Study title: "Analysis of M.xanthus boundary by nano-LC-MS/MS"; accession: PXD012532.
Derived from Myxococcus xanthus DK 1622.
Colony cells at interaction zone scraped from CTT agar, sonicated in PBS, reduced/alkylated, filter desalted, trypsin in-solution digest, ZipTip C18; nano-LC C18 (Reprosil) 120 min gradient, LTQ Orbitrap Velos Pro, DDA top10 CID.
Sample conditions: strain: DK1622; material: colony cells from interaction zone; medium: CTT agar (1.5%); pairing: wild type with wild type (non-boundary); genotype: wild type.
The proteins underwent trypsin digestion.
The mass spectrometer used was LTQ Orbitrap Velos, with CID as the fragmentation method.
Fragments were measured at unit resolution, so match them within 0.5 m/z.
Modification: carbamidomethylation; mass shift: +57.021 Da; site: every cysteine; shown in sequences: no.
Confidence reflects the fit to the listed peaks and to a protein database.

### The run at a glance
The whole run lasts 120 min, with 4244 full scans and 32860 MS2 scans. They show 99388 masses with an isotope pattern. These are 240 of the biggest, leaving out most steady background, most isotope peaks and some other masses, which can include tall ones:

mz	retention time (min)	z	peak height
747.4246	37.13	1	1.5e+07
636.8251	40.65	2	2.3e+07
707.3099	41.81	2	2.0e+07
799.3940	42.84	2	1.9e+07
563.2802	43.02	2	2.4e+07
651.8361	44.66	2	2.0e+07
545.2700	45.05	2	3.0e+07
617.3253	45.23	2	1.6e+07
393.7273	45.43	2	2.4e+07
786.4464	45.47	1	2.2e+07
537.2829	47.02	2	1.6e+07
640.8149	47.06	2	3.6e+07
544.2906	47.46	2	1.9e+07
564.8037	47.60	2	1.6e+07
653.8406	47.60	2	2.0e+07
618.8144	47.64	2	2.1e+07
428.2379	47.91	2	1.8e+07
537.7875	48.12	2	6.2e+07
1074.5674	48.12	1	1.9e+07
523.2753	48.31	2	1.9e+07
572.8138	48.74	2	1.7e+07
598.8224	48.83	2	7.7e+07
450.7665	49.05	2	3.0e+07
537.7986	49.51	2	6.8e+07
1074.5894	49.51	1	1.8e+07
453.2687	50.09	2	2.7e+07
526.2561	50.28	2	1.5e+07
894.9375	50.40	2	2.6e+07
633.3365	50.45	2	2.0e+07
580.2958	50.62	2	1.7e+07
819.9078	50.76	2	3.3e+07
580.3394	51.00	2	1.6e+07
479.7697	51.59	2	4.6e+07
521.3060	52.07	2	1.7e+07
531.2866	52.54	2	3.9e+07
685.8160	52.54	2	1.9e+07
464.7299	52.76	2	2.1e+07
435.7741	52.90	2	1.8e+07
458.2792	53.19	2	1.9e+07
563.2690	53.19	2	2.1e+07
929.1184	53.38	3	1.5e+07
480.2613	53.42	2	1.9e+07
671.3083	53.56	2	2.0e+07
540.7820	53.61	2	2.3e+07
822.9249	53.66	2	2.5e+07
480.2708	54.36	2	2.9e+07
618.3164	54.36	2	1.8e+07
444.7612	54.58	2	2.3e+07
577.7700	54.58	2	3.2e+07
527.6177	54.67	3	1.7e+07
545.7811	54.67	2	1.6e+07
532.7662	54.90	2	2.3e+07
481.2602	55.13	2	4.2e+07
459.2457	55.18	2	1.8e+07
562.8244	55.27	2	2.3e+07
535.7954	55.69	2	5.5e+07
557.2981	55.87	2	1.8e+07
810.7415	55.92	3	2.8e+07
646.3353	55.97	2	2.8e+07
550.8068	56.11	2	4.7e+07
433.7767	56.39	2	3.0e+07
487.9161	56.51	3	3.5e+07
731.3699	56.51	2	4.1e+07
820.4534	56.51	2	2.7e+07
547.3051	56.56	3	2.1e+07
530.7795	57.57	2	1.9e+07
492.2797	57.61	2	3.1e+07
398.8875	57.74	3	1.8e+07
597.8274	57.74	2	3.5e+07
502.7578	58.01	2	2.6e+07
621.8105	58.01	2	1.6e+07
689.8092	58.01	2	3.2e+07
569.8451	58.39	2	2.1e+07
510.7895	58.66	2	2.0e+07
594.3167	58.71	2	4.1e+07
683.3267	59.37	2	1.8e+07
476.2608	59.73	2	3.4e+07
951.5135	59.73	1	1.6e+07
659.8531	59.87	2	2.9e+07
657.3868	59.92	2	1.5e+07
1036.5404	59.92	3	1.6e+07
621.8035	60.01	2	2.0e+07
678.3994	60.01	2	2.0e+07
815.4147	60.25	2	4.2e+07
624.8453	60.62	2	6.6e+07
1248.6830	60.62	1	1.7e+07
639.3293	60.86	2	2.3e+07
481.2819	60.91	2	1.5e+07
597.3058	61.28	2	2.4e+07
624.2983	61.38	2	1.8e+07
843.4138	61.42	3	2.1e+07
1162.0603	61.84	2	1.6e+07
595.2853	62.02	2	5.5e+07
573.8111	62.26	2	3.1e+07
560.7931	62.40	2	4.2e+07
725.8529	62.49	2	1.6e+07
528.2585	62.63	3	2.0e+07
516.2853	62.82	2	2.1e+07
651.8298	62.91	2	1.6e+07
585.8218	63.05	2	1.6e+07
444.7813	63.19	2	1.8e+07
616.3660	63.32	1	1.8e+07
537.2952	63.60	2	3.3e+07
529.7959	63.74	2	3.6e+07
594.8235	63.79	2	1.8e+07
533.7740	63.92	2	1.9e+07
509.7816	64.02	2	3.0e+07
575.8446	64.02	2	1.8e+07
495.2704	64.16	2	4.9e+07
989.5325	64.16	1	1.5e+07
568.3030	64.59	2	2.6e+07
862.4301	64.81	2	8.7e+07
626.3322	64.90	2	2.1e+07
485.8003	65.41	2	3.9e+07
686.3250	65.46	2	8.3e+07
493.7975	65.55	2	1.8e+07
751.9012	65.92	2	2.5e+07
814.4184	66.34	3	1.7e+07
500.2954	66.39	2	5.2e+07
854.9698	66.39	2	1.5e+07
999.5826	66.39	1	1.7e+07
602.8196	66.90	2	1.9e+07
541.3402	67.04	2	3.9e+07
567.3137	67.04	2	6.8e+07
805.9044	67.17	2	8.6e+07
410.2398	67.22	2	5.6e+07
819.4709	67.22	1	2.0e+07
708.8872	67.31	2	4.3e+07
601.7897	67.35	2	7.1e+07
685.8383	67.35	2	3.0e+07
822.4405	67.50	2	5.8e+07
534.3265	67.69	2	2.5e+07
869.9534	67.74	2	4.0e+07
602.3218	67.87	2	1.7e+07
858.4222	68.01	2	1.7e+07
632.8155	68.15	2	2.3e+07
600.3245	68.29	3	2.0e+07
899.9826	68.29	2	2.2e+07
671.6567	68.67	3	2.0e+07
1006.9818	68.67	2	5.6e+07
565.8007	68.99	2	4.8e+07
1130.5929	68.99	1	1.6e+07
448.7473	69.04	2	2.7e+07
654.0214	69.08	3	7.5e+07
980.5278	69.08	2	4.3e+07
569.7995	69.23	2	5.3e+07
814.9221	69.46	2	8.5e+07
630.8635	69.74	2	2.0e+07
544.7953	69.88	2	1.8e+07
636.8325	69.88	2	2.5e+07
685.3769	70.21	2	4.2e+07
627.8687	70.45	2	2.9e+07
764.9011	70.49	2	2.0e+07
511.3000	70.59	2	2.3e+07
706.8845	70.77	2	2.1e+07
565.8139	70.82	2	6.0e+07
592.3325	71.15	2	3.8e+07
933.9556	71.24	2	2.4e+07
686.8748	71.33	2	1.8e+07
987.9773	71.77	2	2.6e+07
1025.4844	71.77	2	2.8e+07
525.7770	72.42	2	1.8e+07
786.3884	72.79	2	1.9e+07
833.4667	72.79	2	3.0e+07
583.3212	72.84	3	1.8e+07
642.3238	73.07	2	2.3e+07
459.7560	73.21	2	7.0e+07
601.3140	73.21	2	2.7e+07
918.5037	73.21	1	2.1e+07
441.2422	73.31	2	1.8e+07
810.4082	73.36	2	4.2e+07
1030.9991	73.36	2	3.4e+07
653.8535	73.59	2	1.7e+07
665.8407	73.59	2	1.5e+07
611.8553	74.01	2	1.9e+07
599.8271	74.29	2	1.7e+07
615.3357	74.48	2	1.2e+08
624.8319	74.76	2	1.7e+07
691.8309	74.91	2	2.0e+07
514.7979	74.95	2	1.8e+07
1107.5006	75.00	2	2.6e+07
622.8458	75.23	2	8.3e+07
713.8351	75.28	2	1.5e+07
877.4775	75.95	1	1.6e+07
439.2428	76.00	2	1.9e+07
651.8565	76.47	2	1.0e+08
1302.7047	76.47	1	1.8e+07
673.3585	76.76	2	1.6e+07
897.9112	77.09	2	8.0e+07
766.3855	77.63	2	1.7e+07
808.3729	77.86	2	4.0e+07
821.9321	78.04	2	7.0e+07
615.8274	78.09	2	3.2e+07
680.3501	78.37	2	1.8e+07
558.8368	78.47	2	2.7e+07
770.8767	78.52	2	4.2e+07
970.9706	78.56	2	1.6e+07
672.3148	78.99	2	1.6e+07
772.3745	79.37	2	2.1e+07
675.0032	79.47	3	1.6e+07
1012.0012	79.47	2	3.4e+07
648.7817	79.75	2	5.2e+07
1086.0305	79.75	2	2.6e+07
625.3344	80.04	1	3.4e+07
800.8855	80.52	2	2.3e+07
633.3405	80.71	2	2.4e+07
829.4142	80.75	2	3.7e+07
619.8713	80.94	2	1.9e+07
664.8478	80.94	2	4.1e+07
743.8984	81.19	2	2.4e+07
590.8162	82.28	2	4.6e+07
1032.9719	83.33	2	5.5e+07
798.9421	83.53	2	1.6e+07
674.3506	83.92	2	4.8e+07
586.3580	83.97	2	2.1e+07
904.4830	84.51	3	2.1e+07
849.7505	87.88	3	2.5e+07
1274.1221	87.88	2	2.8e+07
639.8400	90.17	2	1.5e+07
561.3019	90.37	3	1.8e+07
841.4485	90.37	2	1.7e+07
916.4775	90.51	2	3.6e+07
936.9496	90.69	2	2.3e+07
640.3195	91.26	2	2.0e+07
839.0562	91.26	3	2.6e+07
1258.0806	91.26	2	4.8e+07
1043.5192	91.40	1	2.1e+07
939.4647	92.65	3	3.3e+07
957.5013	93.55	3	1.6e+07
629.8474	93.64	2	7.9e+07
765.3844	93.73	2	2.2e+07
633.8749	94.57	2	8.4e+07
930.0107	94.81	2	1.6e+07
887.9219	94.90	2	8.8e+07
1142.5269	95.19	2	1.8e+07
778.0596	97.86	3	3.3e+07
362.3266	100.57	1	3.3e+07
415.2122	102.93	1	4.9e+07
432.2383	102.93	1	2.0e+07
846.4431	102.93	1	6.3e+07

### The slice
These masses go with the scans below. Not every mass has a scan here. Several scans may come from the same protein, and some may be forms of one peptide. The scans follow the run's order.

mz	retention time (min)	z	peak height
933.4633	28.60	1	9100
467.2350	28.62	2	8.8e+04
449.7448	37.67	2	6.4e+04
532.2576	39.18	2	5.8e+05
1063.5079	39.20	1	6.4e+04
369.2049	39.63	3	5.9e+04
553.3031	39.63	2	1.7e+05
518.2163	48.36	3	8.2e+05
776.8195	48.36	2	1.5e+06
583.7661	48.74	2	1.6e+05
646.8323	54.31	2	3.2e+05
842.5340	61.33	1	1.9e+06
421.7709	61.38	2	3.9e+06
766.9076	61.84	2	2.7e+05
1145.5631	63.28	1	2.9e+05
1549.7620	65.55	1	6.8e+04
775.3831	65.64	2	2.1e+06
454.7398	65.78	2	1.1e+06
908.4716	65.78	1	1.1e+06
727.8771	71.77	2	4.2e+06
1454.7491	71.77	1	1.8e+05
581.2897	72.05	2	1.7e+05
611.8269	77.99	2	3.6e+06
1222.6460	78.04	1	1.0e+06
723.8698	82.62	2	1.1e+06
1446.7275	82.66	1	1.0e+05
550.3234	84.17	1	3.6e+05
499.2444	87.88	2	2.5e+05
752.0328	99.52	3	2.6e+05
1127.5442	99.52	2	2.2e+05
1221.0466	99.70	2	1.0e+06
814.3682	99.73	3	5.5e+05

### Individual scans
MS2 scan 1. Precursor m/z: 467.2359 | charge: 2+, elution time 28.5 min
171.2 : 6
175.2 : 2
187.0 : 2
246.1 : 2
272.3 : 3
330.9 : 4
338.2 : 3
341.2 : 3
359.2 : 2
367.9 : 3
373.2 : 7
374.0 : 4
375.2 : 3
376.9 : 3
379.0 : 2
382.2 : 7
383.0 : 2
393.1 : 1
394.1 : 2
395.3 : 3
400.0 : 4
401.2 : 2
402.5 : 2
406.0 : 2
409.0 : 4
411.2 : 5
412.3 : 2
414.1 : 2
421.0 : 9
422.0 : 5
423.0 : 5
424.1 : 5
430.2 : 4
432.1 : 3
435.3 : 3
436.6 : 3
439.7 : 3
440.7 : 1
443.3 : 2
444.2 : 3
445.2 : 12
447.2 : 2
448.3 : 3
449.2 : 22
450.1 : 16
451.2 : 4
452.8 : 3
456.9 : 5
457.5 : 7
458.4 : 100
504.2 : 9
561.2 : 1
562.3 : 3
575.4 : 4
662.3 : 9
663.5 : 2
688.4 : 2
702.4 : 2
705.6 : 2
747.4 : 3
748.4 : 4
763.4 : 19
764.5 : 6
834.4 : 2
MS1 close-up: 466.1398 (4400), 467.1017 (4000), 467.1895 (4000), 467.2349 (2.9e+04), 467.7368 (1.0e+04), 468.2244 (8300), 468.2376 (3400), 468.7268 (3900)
Peak identities: 246.1 [y2 +AR]; 375.2 [y3 +E]; 504.2 [y4 +E]; 575.4 [y5 +A]; 662.3 [y6 +S]; 763.4 [y7 +T]; 382.2 [y7^2+]; 171.2 [b2 +VA]; 272.3 [b3 +T]; 359.2 [b4 +S]; 430.2 [b5 +A]; 341.2 [b4-18]; 458.4 [prec-18^2+]; 663.5 [y6 13C]; 764.5 [y7 13C]
Top candidate: VATSAEEAR 99%
From: 3-hydroxyacyl-CoA dehydrogenase (MXAN_5136, Q1D233)

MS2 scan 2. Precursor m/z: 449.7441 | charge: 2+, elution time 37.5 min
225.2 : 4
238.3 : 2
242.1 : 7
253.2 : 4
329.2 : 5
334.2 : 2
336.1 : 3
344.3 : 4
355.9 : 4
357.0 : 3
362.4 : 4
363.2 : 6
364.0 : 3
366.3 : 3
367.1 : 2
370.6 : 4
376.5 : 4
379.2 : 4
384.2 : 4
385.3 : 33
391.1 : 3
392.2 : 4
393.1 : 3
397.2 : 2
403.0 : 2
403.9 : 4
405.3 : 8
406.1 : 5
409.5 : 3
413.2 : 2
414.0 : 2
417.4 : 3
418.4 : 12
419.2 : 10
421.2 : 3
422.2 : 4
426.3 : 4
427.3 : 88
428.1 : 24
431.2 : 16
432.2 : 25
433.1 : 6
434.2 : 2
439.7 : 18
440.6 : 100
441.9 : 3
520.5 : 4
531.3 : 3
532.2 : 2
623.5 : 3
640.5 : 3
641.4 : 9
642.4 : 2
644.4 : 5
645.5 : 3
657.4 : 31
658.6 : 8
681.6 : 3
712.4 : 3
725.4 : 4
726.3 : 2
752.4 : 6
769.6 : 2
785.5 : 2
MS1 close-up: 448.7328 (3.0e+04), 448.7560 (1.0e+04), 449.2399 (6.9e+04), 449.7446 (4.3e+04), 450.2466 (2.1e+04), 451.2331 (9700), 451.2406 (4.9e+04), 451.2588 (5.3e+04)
Peak identities: 657.4 [y5]; 242.1 [b2 +LQ]; 379.2 [b3 +H]; 623.5 [b5 +MI]; 752.4 [b6 +E]; 225.2 [b2-17]; 440.6 [prec-18^2+]
Top candidate: LQHMIEK 98%
From: 3-hydroxyacyl-CoA dehydrogenase (MXAN_5136, Q1D233)

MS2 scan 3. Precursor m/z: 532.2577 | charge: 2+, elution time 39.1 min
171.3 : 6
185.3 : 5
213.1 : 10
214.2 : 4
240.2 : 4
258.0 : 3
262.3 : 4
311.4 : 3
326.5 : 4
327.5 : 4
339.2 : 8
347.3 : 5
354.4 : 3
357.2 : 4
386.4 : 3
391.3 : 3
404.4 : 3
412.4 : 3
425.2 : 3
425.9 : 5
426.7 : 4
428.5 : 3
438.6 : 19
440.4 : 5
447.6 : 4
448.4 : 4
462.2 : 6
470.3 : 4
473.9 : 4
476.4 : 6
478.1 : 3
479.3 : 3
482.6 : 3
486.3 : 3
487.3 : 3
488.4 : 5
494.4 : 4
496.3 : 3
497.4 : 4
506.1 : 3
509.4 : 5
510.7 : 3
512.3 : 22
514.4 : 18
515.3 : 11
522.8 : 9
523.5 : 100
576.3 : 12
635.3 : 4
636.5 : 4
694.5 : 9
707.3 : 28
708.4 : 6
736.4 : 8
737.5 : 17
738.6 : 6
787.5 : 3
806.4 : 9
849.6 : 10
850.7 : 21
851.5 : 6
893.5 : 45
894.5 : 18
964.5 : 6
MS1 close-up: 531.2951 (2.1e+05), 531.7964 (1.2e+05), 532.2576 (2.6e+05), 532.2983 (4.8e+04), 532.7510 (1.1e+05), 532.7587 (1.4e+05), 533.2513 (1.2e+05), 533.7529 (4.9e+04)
Peak identities: 262.3 [y2 +DK]; 391.3 [y3 +E]; 462.2 [y4 +A]; 576.3 [y5 +N]; 707.3 [y6 +M]; 806.4 [y7 +V]; 893.5 [y8 +S]; 964.5 [y9 +A]; 171.3 [b2 +VA]; 357.2 [b4 +SV]; 488.4 [b5 +M]; 240.2 [b3-18]; 339.2 [b4-18]; 470.3 [b5-18]; 523.5 [prec-18^2+]; 708.4 [y6 13C]; 894.5 [y8 13C]
Top candidate: VASVMNAEDK 99%
From: 3-hydroxyacyl-CoA dehydrogenase (MXAN_5136, Q1D233)

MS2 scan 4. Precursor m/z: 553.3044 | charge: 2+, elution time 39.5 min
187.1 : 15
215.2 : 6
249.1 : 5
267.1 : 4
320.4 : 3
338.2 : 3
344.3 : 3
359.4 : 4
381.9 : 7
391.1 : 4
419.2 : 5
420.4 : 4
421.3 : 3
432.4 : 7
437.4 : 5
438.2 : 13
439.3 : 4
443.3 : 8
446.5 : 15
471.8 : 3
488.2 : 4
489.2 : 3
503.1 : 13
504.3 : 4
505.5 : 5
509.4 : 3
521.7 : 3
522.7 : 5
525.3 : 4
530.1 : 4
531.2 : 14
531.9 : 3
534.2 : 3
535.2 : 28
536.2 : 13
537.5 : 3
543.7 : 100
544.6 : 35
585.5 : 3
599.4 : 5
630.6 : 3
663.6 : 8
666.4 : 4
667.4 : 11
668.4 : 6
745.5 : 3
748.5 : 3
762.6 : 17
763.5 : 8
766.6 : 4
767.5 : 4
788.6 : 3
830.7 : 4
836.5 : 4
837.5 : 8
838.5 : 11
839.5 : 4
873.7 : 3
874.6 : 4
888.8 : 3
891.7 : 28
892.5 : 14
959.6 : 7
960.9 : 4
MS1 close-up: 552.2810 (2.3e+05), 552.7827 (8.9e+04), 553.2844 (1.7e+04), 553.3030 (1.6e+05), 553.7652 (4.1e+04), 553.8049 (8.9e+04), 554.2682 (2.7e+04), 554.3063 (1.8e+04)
Peak identities: 443.3 [y4]; 599.4 [y5 +R]; 762.6 [y6 +Y]; 891.7 [y7 +E]; 446.5 [y7^2+]; 503.1 [y8^2+ +L]; 215.2 [b2 +TL]; 344.3 [b3 +E]; 663.6 [b5 +YR]; 959.6 [b8 +PQA]; 745.5 [y6-17]; 874.6 [y7-17]; 763.5 [y6 13C]; 892.5 [y7 13C]
Top candidate: TLEYRPQAK 99%
From: 3-hydroxyacyl-CoA dehydrogenase (MXAN_5136, Q1D233)

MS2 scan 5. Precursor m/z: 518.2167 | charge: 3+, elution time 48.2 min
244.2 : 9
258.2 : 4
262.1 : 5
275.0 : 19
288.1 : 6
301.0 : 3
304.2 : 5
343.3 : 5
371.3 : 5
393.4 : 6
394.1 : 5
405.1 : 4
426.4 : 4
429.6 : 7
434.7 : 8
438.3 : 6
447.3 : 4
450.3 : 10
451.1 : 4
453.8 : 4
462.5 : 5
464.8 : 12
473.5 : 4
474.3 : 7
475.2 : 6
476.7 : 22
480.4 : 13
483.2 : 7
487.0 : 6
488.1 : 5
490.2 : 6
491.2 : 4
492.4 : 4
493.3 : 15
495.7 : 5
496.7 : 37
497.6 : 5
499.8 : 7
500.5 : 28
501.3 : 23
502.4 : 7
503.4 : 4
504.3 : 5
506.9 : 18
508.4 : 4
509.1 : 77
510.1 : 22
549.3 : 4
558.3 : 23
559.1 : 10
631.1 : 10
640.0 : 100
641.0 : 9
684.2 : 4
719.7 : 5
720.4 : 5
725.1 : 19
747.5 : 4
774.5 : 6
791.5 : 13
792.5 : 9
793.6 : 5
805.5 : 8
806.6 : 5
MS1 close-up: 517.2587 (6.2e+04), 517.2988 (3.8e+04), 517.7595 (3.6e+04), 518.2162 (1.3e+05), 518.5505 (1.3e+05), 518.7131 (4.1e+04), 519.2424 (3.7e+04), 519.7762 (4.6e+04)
Peak identities: 304.2 [y2 +ER]; 450.3 [y7^2+]; 558.3 [y9^2+ +DT]; 640.0 [y10^2+ +Y]; 480.4 [y11^3+ +C]; 275.0 [b2 +NC]; 438.3 [b3 +Y]; 434.7 [b7^2+]
Top candidate: NCYDTLTHDEER 99%
From: 3-hydroxyacyl-CoA dehydrogenase (MXAN_5136, Q1D233)

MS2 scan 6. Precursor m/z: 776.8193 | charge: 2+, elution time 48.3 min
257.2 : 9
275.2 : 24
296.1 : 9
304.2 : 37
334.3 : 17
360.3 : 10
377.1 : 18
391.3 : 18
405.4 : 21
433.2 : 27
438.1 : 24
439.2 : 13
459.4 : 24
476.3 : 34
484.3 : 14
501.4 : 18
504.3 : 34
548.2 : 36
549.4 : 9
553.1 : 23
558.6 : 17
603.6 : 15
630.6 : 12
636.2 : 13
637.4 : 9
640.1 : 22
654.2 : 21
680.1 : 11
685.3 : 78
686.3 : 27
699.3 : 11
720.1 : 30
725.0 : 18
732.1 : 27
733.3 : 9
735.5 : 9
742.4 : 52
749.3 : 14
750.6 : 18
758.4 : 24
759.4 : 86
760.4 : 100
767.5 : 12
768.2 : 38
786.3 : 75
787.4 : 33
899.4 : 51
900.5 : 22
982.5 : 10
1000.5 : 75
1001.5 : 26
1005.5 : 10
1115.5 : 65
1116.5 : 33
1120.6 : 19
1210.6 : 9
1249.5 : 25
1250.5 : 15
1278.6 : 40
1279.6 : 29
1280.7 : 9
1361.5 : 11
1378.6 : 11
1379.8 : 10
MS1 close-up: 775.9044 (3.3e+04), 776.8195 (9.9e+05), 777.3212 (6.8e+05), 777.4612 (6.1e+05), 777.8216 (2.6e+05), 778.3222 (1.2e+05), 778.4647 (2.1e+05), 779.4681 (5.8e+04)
The same neutral mass as scan 5, at another charge and at about the same time. The peaks in common include that scan's b2, b3 and y2.
Peak identities: 304.2 [y2 +ER]; 433.2 [y3 +E]; 548.2 [y4 +D]; 685.3 [y5 +H]; 786.3 [y6 +T]; 899.4 [y7 +L]; 1000.5 [y8 +T]; 1115.5 [y9 +D]; 1278.6 [y10 +Y]; 720.1 [y11^2+ +C]; 275.2 [b2 +NC]; 438.1 [b3 +Y]; 553.1 [b4 +D]; 654.2 [b5 +T]; 767.5 [b6 +L]; 1005.5 [b8 +TH]; 1120.6 [b9 +D]; 1249.5 [b10 +E]; 1378.6 [b11 +E]; 982.5 [y8-18]; 636.2 [b5-18]; 749.3 [b6-18]; 1361.5 [b11-17]; 686.3 [y5 13C]; 787.4 [y6 13C]; 900.5 [y7 13C]; 1001.5 [y8 13C]; 1116.5 [y9 13C]; 1250.5 [b10 13C]; 1279.6 [y10 13C]; 1379.8 [b11 13C]
Top candidate: NCYDTLTHDEER 99%
From: 3-hydroxyacyl-CoA dehydrogenase (MXAN_5136, Q1D233)

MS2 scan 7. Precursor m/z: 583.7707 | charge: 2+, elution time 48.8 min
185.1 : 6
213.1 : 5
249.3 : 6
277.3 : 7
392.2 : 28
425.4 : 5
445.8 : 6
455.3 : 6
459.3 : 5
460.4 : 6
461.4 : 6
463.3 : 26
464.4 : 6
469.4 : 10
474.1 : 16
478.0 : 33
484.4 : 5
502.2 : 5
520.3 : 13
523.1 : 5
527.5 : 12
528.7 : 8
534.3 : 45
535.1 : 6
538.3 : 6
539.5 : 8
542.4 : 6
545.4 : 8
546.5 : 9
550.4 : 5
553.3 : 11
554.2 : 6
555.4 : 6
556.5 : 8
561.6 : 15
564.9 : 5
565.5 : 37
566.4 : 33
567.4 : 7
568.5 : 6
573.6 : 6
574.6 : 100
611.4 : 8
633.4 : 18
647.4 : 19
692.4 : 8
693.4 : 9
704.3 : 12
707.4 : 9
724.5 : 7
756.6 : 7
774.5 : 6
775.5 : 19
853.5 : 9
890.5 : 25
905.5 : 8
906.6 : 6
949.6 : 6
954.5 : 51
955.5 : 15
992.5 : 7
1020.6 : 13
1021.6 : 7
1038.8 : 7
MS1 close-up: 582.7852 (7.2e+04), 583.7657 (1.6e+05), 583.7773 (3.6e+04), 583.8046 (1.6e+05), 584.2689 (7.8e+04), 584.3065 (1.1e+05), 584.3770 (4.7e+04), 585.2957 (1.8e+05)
Peak identities: 463.3 [y4]; 534.3 [y5 +A]; 647.4 [y6 +L]; 890.5 [y8 +DQ]; 445.8 [y8^2+]; 277.3 [b2 +FE]; 520.3 [b4 +DQ]; 633.4 [b5 +L]; 704.3 [b6 +A]; 992.5 [b9 +AGC]; 502.2 [b4-18]; 249.3 [a2]; 392.2 [b3 or y3]; 775.5 [y7 or b7]; 574.6 [prec-18^2+]; 464.4 [y4 13C]; 535.1 [y5 13C]
Top candidate: FEDQLAAGCR 99%
From: Ribosomal RNA small subunit methyltransferase G (rsmG, Q1CVH7)

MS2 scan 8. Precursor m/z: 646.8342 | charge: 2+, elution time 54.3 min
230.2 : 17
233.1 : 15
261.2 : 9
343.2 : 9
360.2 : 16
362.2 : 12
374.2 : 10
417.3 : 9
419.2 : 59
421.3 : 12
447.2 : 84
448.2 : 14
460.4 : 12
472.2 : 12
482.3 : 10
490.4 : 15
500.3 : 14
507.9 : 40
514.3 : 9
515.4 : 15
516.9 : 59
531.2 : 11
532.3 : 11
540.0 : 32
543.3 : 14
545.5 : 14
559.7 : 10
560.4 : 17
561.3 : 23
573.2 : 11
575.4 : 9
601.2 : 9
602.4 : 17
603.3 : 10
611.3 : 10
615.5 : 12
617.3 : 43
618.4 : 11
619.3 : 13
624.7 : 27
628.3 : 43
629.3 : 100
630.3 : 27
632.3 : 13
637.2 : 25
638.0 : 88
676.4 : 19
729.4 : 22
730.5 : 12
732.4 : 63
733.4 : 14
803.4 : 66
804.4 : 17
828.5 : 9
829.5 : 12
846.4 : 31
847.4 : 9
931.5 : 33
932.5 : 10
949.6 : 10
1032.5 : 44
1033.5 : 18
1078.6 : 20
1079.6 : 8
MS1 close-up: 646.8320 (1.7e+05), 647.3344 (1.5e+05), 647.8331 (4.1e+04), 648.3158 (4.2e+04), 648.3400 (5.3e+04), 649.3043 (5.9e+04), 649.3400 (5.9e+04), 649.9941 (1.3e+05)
Peak identities: 360.2 [y3 +ANR]; 447.2 [y4 +S]; 560.4 [y5 +I]; 617.3 [y6 +G]; 732.4 [y7 +D]; 803.4 [y8 +A]; 931.5 [y9 +Q]; 1032.5 [y10 +T]; 516.9 [y10^2+]; 261.2 [b2 +FL]; 362.2 [b3 +T]; 490.4 [b4 +Q]; 561.3 [b5 +A]; 676.4 [b6 +D]; 846.4 [b8 +GI]; 343.2 [y3-17]; 472.2 [b4-18]; 828.5 [b8-18]; 829.5 [b8-17]; 233.1 [a2]; 543.3 [b5-18 or y5-17]; 638.0 [prec-18^2+]; 448.2 [y4 13C]; 618.4 [y6 13C]; 804.4 [y8 13C]; 847.4 [b8 13C]; 932.5 [y9 13C]; 1033.5 [y10 13C]
Top candidate: FLTQADGISANR 99%
From: 3-hydroxyacyl-CoA dehydrogenase (MXAN_5136, Q1D233)

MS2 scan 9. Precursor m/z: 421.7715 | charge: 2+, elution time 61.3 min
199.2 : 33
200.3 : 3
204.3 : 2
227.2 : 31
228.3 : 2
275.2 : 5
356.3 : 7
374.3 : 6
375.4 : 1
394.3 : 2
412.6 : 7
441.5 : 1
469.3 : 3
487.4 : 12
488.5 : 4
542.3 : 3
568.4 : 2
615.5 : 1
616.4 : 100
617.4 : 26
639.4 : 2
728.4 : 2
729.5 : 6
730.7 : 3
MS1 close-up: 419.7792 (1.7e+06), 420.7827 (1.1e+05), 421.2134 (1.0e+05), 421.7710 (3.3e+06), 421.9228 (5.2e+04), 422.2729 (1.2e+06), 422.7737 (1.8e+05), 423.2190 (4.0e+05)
Peak identities: 204.3 [y2 +GK]; 275.2 [y3 +A]; 374.3 [y4 +V]; 487.4 [y5 +L]; 616.4 [y6 +E]; 729.5 [y7 +L]; 227.2 [b2 +LL]; 469.3 [b4 +EL]; 568.4 [b5 +V]; 639.4 [b6 +A]; 199.2 [a2]; 375.4 [y4 13C]; 488.5 [y5 13C]; 617.4 [y6 13C]; 730.7 [y7 13C]
Top candidate: LLELVAGK 99%
From: 3-hydroxyacyl-CoA dehydrogenase (MXAN_5136, Q1D233)

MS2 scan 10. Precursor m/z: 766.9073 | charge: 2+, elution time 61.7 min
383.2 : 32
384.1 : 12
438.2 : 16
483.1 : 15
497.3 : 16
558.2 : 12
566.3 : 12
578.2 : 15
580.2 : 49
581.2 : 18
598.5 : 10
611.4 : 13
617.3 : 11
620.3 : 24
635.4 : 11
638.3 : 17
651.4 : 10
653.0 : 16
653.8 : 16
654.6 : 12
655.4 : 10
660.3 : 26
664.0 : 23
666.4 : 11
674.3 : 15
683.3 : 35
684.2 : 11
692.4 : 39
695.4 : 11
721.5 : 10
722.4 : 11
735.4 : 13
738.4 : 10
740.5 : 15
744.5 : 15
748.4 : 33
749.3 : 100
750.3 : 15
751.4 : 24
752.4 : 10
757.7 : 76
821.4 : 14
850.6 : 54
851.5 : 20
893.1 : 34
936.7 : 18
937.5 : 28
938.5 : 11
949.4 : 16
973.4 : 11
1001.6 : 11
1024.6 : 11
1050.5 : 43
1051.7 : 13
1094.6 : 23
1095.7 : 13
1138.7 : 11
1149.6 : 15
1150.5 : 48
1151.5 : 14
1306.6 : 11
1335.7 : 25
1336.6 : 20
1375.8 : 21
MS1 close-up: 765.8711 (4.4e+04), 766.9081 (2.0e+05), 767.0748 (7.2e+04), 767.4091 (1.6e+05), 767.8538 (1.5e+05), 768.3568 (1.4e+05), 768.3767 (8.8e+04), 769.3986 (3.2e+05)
Peak identities: 683.3 [y7]; 1150.5 [y12]; 1306.6 [y13 +R]; 383.2 [b3 +LIR]; 638.3 [b6 +PGT]; 751.4 [b7 +I]; 850.6 [b8 +V]; 937.5 [b9 +S]; 1024.6 [b10 +S]; 1138.7 [b11 +N]; 664.0 [b13^2+ +TS]; 692.4 [b14^2+ +G]; 757.7 [prec-18^2+]; 384.1 [b3 13C]; 684.2 [y7 13C]; 752.4 [b7 13C]; 851.5 [b8 13C]; 938.5 [b9 13C]; 1151.5 [y12 13C]
Top candidate: LIRPGTIVSSNTSGM 99%
From: 3-hydroxyacyl-CoA dehydrogenase (MXAN_5136, Q1D233)

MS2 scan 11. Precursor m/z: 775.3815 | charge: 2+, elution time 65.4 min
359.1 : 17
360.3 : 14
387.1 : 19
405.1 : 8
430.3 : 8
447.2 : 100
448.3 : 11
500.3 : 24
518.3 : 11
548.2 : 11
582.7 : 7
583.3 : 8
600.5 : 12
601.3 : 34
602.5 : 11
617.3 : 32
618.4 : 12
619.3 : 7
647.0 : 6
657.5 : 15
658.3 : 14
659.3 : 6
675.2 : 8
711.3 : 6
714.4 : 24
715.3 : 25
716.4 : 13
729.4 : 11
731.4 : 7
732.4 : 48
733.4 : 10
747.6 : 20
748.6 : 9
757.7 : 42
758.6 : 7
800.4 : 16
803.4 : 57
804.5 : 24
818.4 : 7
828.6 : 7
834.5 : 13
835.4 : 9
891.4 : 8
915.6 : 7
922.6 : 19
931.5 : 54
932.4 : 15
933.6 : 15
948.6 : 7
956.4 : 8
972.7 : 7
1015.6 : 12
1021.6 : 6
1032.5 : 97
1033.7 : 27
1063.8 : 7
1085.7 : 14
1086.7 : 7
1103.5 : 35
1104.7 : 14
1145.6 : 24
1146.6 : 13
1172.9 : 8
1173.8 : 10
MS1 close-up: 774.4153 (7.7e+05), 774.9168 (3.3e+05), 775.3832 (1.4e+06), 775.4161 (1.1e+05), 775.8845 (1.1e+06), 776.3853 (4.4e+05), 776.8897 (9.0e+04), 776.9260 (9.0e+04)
Relative to scan 8, the neutral mass is about 257.09 Da heavier. The peaks in common include that scan's y4, y6, y7, y8, y9 and y10. Shifted by that mass: that scan's b2 to 518.3 (b5 here), b3 to 619.3 (b6 here), b5 to 818.4 (b8 here), b8 to 1103.5 (b11 here).
Peak identities: 447.2 [y4]; 617.3 [y6 +GI]; 732.4 [y7 +D]; 803.4 [y8 +A]; 931.5 [y9 +Q]; 1032.5 [y10 +T]; 1145.6 [y11 +L]; 647.0 [y12^2+ +F]; 405.1 [b4]; 518.3 [b5 +L]; 619.3 [b6 +T]; 818.4 [b8 +QA]; 1103.5 [b11 +DGI]; 715.3 [y7-17]; 387.1 [b4-18]; 500.3 [b5-18]; 601.3 [b6-18]; 729.4 [b7-18]; 800.4 [b8-18]; 448.3 [y4 13C]; 602.5 [b6-18 13C]; 618.4 [y6 13C]; 716.4 [y7-17 13C]; 733.4 [y7 13C]; 804.5 [y8 13C]; 932.4 [y9 13C]; 1033.7 [y10 13C]; 1146.6 [y11 13C]
Top candidate: EAGFLTQADGISANR 99%
From: 3-hydroxyacyl-CoA dehydrogenase (MXAN_5136, Q1D233)

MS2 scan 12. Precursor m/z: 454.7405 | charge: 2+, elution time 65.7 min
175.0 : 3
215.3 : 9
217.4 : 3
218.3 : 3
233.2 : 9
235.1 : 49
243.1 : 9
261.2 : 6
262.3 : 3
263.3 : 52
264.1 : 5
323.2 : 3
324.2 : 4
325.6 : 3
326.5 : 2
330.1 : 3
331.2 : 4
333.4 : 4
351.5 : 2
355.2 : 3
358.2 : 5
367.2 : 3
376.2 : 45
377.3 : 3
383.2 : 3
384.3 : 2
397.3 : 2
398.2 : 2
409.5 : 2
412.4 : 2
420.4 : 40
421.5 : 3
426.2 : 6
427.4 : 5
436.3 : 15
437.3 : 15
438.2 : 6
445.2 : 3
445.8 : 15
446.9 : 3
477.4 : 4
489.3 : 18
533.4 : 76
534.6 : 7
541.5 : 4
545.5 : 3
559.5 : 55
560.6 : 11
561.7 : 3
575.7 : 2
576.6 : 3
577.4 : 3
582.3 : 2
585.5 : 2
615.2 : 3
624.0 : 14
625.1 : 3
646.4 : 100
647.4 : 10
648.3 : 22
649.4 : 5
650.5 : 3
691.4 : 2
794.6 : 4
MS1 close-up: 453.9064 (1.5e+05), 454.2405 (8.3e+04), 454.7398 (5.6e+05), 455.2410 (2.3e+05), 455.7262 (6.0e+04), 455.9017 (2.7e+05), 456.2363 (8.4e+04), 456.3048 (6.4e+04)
Peak identities: 218.3 [y2 +AK]; 420.4 [y4 +SD]; 533.4 [y5 +L]; 646.4 [y6 +L]; 263.3 [b2 +DF]; 376.2 [b3 +L]; 489.3 [b4 +L]; 691.4 [b6 +SD]; 358.2 [b3-18]; 235.1 [a2]; 445.8 [prec-18^2+]; 377.3 [b3 13C]; 421.5 [y4 13C]; 647.4 [y6 13C]
Top candidate: DFLLSDAK 99%
From: 3-hydroxyacyl-CoA dehydrogenase (MXAN_5136, Q1D233)

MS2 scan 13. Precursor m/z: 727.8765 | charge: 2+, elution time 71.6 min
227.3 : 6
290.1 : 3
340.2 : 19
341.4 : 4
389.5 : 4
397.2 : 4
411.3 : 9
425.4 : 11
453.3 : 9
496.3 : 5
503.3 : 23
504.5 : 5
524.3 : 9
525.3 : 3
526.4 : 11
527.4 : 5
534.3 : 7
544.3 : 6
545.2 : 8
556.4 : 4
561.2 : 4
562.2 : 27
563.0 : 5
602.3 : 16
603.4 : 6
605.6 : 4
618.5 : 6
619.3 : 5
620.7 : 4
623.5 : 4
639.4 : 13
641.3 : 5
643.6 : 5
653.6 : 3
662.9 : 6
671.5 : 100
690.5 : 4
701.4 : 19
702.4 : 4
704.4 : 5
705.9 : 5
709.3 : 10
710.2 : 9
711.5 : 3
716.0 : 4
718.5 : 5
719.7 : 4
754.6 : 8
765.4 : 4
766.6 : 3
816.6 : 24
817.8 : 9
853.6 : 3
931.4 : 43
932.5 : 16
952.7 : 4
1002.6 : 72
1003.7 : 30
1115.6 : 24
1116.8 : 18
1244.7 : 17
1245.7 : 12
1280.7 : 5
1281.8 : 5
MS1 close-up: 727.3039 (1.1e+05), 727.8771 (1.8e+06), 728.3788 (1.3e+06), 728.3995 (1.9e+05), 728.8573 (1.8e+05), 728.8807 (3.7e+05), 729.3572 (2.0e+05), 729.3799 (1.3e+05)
Peak identities: 290.1 [y2 +DR]; 503.3 [y4 +NV]; 602.3 [y5 +V]; 701.4 [y6 +V]; 816.6 [y7 +D]; 931.4 [y8 +D]; 1002.6 [y9 +A]; 1115.6 [y10 +I]; 1244.7 [y11 +E]; 671.5 [y12^2+ +P]; 340.2 [b3 +IPE]; 453.3 [b4 +I]; 524.3 [b5 +A]; 639.4 [b6 +D]; 853.6 [b8 +DV]; 1280.7 [b12]; 425.4 [a4]; 496.3 [a5]; 504.5 [y4 13C]; 525.3 [b5 13C]; 603.4 [y5 13C]; 702.4 [y6 13C]; 932.5 [y8 13C]; 1003.7 [y9 13C]; 1116.8 [y10 13C]; 1245.7 [y11 13C]; 1281.8 [b12 13C]
Top candidate: IPEIADDVVNVDR 99%
From: 3-hydroxyacyl-CoA dehydrogenase (MXAN_5136, Q1D233)

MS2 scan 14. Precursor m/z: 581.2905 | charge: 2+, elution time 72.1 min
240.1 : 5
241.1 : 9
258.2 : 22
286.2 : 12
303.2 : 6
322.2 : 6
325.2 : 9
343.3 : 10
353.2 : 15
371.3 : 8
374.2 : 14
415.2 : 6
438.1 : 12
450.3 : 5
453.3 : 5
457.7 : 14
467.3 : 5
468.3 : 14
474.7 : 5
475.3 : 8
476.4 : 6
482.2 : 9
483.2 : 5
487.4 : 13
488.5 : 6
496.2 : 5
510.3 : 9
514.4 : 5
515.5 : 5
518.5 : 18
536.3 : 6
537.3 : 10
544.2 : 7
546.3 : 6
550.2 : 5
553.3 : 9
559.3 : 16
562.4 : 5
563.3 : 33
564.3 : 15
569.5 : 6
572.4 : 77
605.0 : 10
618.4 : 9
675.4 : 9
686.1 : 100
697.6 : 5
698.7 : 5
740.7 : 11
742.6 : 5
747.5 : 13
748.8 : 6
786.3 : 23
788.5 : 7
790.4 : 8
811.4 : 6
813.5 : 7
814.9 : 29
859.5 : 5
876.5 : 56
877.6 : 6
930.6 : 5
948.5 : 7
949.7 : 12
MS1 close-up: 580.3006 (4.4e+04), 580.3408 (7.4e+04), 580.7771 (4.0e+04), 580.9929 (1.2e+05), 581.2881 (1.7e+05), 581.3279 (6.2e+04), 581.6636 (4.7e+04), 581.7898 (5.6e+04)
Peak identities: 303.2 [y3 +AGR]; 487.4 [y5 +LA]; 618.4 [y6 +M]; 747.5 [y7 +E]; 876.5 [y8 +E]; 286.2 [b2 +WV]; 415.2 [b3 +E]; 544.2 [b4 +E]; 675.4 [b5 +M]; 788.5 [b6 +L]; 859.5 [b7 +A]; 930.6 [b8 +A]; 258.2 [a2]; 374.2 [y4 or y7^2+]; 572.4 [prec-18^2+]; 877.6 [y8 13C]
Top candidate: WVEEMLAAGR 99%
From: 3-hydroxyacyl-CoA dehydrogenase (MXAN_5136, Q1D233)

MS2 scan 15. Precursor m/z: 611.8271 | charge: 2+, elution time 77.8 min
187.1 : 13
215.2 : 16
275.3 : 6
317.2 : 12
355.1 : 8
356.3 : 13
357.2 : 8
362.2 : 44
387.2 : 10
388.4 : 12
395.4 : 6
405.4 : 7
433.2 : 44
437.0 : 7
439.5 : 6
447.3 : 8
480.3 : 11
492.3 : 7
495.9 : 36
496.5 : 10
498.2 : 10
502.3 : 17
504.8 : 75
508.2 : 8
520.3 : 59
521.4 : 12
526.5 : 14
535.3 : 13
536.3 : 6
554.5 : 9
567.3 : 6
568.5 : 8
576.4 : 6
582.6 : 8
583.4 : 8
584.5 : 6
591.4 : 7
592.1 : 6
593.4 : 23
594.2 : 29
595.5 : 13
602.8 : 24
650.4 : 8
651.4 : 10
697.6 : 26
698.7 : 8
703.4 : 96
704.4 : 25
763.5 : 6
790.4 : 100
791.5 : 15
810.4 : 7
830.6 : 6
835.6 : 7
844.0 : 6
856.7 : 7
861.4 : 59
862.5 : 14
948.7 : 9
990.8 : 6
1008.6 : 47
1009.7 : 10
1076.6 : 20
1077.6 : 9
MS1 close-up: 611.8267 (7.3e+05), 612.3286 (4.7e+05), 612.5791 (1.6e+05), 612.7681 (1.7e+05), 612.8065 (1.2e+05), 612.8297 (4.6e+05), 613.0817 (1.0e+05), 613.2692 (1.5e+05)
Peak identities: 275.3 [y2 +QK]; 535.3 [y4 +FL]; 703.4 [y6 +PA]; 790.4 [y7 +S]; 861.4 [y8 +A]; 1008.6 [y9 +F]; 504.8 [y9^2+]; 554.5 [y10^2+ +V]; 215.2 [b2 +DV]; 362.2 [b3 +F]; 433.2 [b4 +A]; 520.3 [b5 +S]; 1076.6 [b10]; 495.9 [y9-18^2+]; 502.3 [b5-18]; 187.1 [a2]; 492.3 [a5]; 602.8 [prec-18^2+]; 521.4 [b5 13C]; 704.4 [y6 13C]; 791.5 [y7 13C]; 862.5 [y8 13C]; 1009.7 [y9 13C]; 1077.6 [b10 13C]
Top candidate: DVFASPAFLQK 99%
From: 3-hydroxyacyl-CoA dehydrogenase (MXAN_5136, Q1D233)

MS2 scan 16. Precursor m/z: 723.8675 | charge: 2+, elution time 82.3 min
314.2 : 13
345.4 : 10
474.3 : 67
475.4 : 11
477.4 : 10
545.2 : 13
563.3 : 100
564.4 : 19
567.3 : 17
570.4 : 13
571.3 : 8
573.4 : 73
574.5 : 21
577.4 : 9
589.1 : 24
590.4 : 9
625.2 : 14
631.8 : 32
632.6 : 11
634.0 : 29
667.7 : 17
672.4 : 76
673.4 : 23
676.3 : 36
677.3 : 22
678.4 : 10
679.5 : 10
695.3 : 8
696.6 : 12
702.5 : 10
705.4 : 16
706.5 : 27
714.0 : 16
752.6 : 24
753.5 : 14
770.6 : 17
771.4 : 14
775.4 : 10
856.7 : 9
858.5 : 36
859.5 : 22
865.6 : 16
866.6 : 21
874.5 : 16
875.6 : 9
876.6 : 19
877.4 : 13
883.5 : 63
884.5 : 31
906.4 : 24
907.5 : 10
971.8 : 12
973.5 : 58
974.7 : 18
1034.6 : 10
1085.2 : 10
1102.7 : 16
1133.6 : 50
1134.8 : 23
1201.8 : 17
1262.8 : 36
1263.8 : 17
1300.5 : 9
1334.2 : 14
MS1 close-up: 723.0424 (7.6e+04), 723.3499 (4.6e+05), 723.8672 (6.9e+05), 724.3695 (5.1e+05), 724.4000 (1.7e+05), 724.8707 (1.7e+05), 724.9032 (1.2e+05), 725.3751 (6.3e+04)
Peak identities: 474.3 [y4]; 573.4 [y5 +V]; 672.4 [y6 +V]; 858.5 [y7 +W]; 973.5 [y8 +D]; 1133.6 [y9 +C]; 567.3 [y9^2+]; 1262.8 [y10 +E]; 631.8 [y10^2+]; 314.2 [b3 +IAE]; 589.1 [b5 +CD]; 775.4 [b6 +W]; 874.5 [b7 +V]; 475.4 [y4 13C]; 574.5 [y5 13C]; 673.4 [y6 13C]; 859.5 [y7 13C]; 875.6 [b7 13C]; 974.7 [y8 13C]; 1134.8 [y9 13C]; 1263.8 [y10 13C]
Top candidate: IAECDWVVEVVK 99%
From: 3-hydroxyacyl-CoA dehydrogenase (MXAN_5136, Q1D233)

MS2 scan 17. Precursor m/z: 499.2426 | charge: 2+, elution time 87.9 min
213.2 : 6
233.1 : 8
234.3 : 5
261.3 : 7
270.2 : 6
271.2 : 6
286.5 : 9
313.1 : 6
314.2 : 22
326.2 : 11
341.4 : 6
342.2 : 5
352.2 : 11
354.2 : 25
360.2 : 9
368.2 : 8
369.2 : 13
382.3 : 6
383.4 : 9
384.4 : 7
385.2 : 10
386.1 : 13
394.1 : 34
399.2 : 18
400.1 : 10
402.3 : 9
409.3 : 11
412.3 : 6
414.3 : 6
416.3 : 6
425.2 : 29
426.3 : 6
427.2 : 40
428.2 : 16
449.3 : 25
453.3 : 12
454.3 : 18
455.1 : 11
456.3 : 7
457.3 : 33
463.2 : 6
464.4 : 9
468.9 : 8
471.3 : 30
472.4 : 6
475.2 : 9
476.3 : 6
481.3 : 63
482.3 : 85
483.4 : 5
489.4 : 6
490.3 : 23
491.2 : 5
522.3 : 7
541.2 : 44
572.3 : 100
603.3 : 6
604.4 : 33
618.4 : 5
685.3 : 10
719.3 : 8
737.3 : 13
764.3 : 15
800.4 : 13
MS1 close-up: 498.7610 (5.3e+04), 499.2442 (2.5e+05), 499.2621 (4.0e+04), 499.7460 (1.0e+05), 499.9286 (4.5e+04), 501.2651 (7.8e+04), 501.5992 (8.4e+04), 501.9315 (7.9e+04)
Peak identities: no ion series assigned
Top candidate: no confident match

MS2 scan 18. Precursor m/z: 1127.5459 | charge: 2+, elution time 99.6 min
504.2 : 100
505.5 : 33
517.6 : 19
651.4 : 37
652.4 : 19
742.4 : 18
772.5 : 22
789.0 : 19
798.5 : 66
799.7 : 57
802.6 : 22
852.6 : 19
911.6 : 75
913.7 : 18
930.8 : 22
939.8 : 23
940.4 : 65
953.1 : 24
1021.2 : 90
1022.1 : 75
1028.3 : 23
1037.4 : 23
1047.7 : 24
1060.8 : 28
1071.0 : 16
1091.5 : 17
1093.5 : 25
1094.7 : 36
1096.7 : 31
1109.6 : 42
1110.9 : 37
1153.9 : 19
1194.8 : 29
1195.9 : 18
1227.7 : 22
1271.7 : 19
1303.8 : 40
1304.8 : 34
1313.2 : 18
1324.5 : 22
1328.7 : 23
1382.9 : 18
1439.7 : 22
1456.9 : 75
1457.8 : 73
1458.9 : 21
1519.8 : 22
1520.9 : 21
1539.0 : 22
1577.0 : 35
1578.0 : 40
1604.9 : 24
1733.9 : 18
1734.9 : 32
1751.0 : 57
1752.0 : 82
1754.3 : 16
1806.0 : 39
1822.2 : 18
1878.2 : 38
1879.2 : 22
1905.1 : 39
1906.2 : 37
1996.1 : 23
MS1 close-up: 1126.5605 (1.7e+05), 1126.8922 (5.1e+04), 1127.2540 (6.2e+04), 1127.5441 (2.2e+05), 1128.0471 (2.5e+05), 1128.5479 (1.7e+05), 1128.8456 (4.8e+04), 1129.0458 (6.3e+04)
Peak identities: 504.2 [y4]; 651.4 [y5 +F]; 798.5 [y6 +F]; 913.7 [y7 +D]; 1060.8 [y8 +F]; 1303.8 [y10 +KD]; 1519.8 [y12 +TD]; 1577.0 [y13 +G]; 789.0 [y13^2+]; 1878.2 [y16 +GPF]; 939.8 [y16^2+]; 1021.2 [y17^2+ +Y]; 1071.0 [y18^2+ +V]; 1194.8 [b11]; 1456.9 [b13 +FD]; 802.6 [b14^2+ +F]; 1751.0 [b15 +F]; 930.8 [y16-18^2+]; 1439.7 [b13-17]; 1733.9 [b15-17]; 652.4 [y5 13C]; 1195.9 [b11 13C]; 1304.8 [y10 13C]; 1457.8 [b13 13C]; 1520.9 [y12 13C]; 1578.0 [y13 13C]; 1879.2 [y16 13C]
Top candidate: NVYGPFGTDKDFDFFPFLK 99%
From: 3-hydroxyacyl-CoA dehydrogenase (MXAN_5136, Q1D233)

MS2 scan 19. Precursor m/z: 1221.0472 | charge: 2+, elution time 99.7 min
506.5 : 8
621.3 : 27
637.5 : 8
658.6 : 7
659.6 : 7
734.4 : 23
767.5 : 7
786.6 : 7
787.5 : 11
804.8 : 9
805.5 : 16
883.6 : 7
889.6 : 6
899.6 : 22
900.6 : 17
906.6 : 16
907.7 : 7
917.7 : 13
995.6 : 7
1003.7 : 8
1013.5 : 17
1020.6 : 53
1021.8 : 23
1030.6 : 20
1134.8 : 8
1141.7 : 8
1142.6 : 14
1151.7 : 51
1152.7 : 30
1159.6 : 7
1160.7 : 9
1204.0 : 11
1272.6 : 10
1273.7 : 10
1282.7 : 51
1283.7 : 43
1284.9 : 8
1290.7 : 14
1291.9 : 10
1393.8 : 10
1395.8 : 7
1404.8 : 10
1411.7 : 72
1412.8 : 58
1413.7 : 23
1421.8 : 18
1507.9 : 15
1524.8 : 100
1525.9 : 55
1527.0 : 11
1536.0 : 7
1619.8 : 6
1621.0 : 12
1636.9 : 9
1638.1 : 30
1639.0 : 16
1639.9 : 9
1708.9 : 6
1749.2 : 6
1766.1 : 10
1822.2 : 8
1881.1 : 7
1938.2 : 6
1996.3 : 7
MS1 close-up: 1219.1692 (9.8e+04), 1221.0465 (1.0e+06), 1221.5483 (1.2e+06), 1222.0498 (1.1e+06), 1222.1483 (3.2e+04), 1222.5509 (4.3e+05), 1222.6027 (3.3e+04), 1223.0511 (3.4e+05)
Peak identities: 506.5 [y4]; 621.3 [y5 +D]; 734.4 [y6 +L]; 805.5 [y7 +A]; 906.6 [y8 +T]; 1020.6 [y9 +N]; 1151.7 [y10 +M]; 1282.7 [y11 +M]; 1411.7 [y12 +E]; 1524.8 [y13 +I]; 1766.1 [y15 +QI]; 883.6 [y15^2+]; 1881.1 [y16 +D]; 1030.6 [b9]; 1159.6 [b10 +E]; 1290.7 [b11 +M]; 1421.8 [b12 +M]; 1636.9 [b14 +NT]; 1003.7 [y9-17]; 1621.0 [y14-17]; 658.6 [b6-18]; 786.6 [b7-18]; 899.6 [b8-18]; 1013.5 [b9-17]; 1141.7 [b10-18]; 1142.6 [b10-17]; 1272.6 [b11-18]; 1273.7 [b11-17]; 787.5 [y7-18 or b7-17]; 1393.8 [y12-18 or a12]; 1507.9 [y13-17 or a13]; 907.7 [y8 13C]; 1152.7 [y10 13C]; 1283.7 [y11 13C]; 1412.8 [y12 13C]; 1525.9 [y13 13C]
Top candidate: MNSIDDQIIEMMNTALDETEK 99%
From: 3-hydroxyacyl-CoA dehydrogenase (MXAN_5136, Q1D233)

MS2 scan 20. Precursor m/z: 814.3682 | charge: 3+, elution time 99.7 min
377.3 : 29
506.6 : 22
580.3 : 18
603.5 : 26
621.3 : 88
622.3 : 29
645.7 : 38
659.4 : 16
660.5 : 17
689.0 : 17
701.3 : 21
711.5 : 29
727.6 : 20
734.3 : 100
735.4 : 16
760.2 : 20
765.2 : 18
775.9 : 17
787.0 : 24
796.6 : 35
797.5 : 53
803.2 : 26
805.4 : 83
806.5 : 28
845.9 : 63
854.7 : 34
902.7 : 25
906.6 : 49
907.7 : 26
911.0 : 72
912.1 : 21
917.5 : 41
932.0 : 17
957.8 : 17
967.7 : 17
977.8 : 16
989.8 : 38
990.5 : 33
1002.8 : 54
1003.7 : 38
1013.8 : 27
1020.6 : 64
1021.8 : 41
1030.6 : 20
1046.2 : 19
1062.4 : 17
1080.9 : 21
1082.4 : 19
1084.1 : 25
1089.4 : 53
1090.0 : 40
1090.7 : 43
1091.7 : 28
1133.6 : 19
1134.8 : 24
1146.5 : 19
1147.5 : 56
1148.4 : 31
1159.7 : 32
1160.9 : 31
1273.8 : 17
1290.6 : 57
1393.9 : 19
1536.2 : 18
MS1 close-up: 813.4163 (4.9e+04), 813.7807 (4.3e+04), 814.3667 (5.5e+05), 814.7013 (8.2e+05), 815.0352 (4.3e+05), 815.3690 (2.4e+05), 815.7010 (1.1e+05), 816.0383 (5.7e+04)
Same neutral mass as scan 19, at another charge and at about the same time. Recurring here: that scan's b9, b10, b11, y5, y6, y7, y8 and y9.
Peak identities: 377.3 [y3 +TEK]; 621.3 [y5 +DE]; 734.3 [y6 +L]; 805.4 [y7 +A]; 906.6 [y8 +T]; 1020.6 [y9 +N]; 917.5 [b8]; 1030.6 [b9 +I]; 1159.7 [b10 +E]; 580.3 [b10^2+]; 1290.6 [b11 +M]; 645.7 [b11^2+]; 711.5 [b12^2+ +M]; 854.7 [b15^2+ +NTA]; 911.0 [b16^2+ +L]; 1133.6 [y10-18]; 932.0 [y16-18^2+]; 1046.2 [y18-18^2+]; 1146.5 [y20-18^2+]; 622.3 [y5 13C]; 735.4 [y6 13C]; 806.5 [y7 13C]; 907.7 [y8 13C]
Top candidate: MNSIDDQIIEMMNTALDETEK 99%
From: 3-hydroxyacyl-CoA dehydrogenase (MXAN_5136, Q1D233)

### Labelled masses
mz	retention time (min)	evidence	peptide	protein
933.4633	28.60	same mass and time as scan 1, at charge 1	VATSAEEAR	3-hydroxyacyl-CoA dehydrogenase (Q1D233)
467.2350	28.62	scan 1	VATSAEEAR	3-hydroxyacyl-CoA dehydrogenase (Q1D233)
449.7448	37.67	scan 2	LQHMIEK	3-hydroxyacyl-CoA dehydrogenase (Q1D233)
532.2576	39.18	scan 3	VASVMNAEDK	3-hydroxyacyl-CoA dehydrogenase (Q1D233)
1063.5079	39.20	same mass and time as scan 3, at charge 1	VASVMNAEDK	3-hydroxyacyl-CoA dehydrogenase (Q1D233)
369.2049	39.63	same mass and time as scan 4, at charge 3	TLEYRPQAK	3-hydroxyacyl-CoA dehydrogenase (Q1D233)
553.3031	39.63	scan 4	TLEYRPQAK	3-hydroxyacyl-CoA dehydrogenase (Q1D233)
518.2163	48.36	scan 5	NCYDTLTHDEER	3-hydroxyacyl-CoA dehydrogenase (Q1D233)
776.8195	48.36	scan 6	NCYDTLTHDEER	3-hydroxyacyl-CoA dehydrogenase (Q1D233)
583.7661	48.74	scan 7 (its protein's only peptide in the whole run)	FEDQLAAGCR	rsmG (rests on one peptide)
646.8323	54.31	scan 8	FLTQADGISANR	3-hydroxyacyl-CoA dehydrogenase (Q1D233)
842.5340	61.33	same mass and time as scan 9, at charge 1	LLELVAGK	3-hydroxyacyl-CoA dehydrogenase (Q1D233)
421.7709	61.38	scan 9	LLELVAGK	3-hydroxyacyl-CoA dehydrogenase (Q1D233)
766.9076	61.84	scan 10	LIRPGTIVSSNTSGM	3-hydroxyacyl-CoA dehydrogenase (Q1D233)
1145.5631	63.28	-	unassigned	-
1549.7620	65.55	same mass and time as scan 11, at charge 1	EAGFLTQADGISANR	3-hydroxyacyl-CoA dehydrogenase (Q1D233)
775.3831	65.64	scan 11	EAGFLTQADGISANR	3-hydroxyacyl-CoA dehydrogenase (Q1D233)
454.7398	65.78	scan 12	DFLLSDAK	3-hydroxyacyl-CoA dehydrogenase (Q1D233)
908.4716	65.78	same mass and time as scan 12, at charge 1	DFLLSDAK	3-hydroxyacyl-CoA dehydrogenase (Q1D233)
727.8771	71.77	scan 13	IPEIADDVVNVDR	3-hydroxyacyl-CoA dehydrogenase (Q1D233)
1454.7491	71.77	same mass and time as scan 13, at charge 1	IPEIADDVVNVDR	3-hydroxyacyl-CoA dehydrogenase (Q1D233)
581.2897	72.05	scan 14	WVEEMLAAGR	3-hydroxyacyl-CoA dehydrogenase (Q1D233)
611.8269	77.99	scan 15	DVFASPAFLQK	3-hydroxyacyl-CoA dehydrogenase (Q1D233)
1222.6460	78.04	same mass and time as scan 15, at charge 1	DVFASPAFLQK	3-hydroxyacyl-CoA dehydrogenase (Q1D233)
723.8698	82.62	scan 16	IAECDWVVEVVK	3-hydroxyacyl-CoA dehydrogenase (Q1D233)
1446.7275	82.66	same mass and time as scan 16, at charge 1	IAECDWVVEVVK	3-hydroxyacyl-CoA dehydrogenase (Q1D233)
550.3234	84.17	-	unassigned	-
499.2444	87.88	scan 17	unassigned	-
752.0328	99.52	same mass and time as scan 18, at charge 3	NVYGPFGTDKDFDFFPFLK	3-hydroxyacyl-CoA dehydrogenase (Q1D233)
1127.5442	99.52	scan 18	NVYGPFGTDKDFDFFPFLK	3-hydroxyacyl-CoA dehydrogenase (Q1D233)
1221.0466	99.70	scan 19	MNSIDDQIIEMMNTALDETEK	3-hydroxyacyl-CoA dehydrogenase (Q1D233)
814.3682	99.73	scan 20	MNSIDDQIIEMMNTALDETEK	3-hydroxyacyl-CoA dehydrogenase (Q1D233)

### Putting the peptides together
- Scans 1, 2, 3, 4, 5, 6, 8, 9, 10, 11, 12, 13, 14, 15, 16, 18, 19 and 20: 16 peptides of 3-hydroxyacyl-CoA dehydrogenase (MXAN_5136, Q1D233). These scans cover residues 93-104, 120-134, 165-172, 263-285, 315-323, 342-351, 371-383, 421-430, 497-517, 625-643, 654-685 and 780-786 of its 792 residues.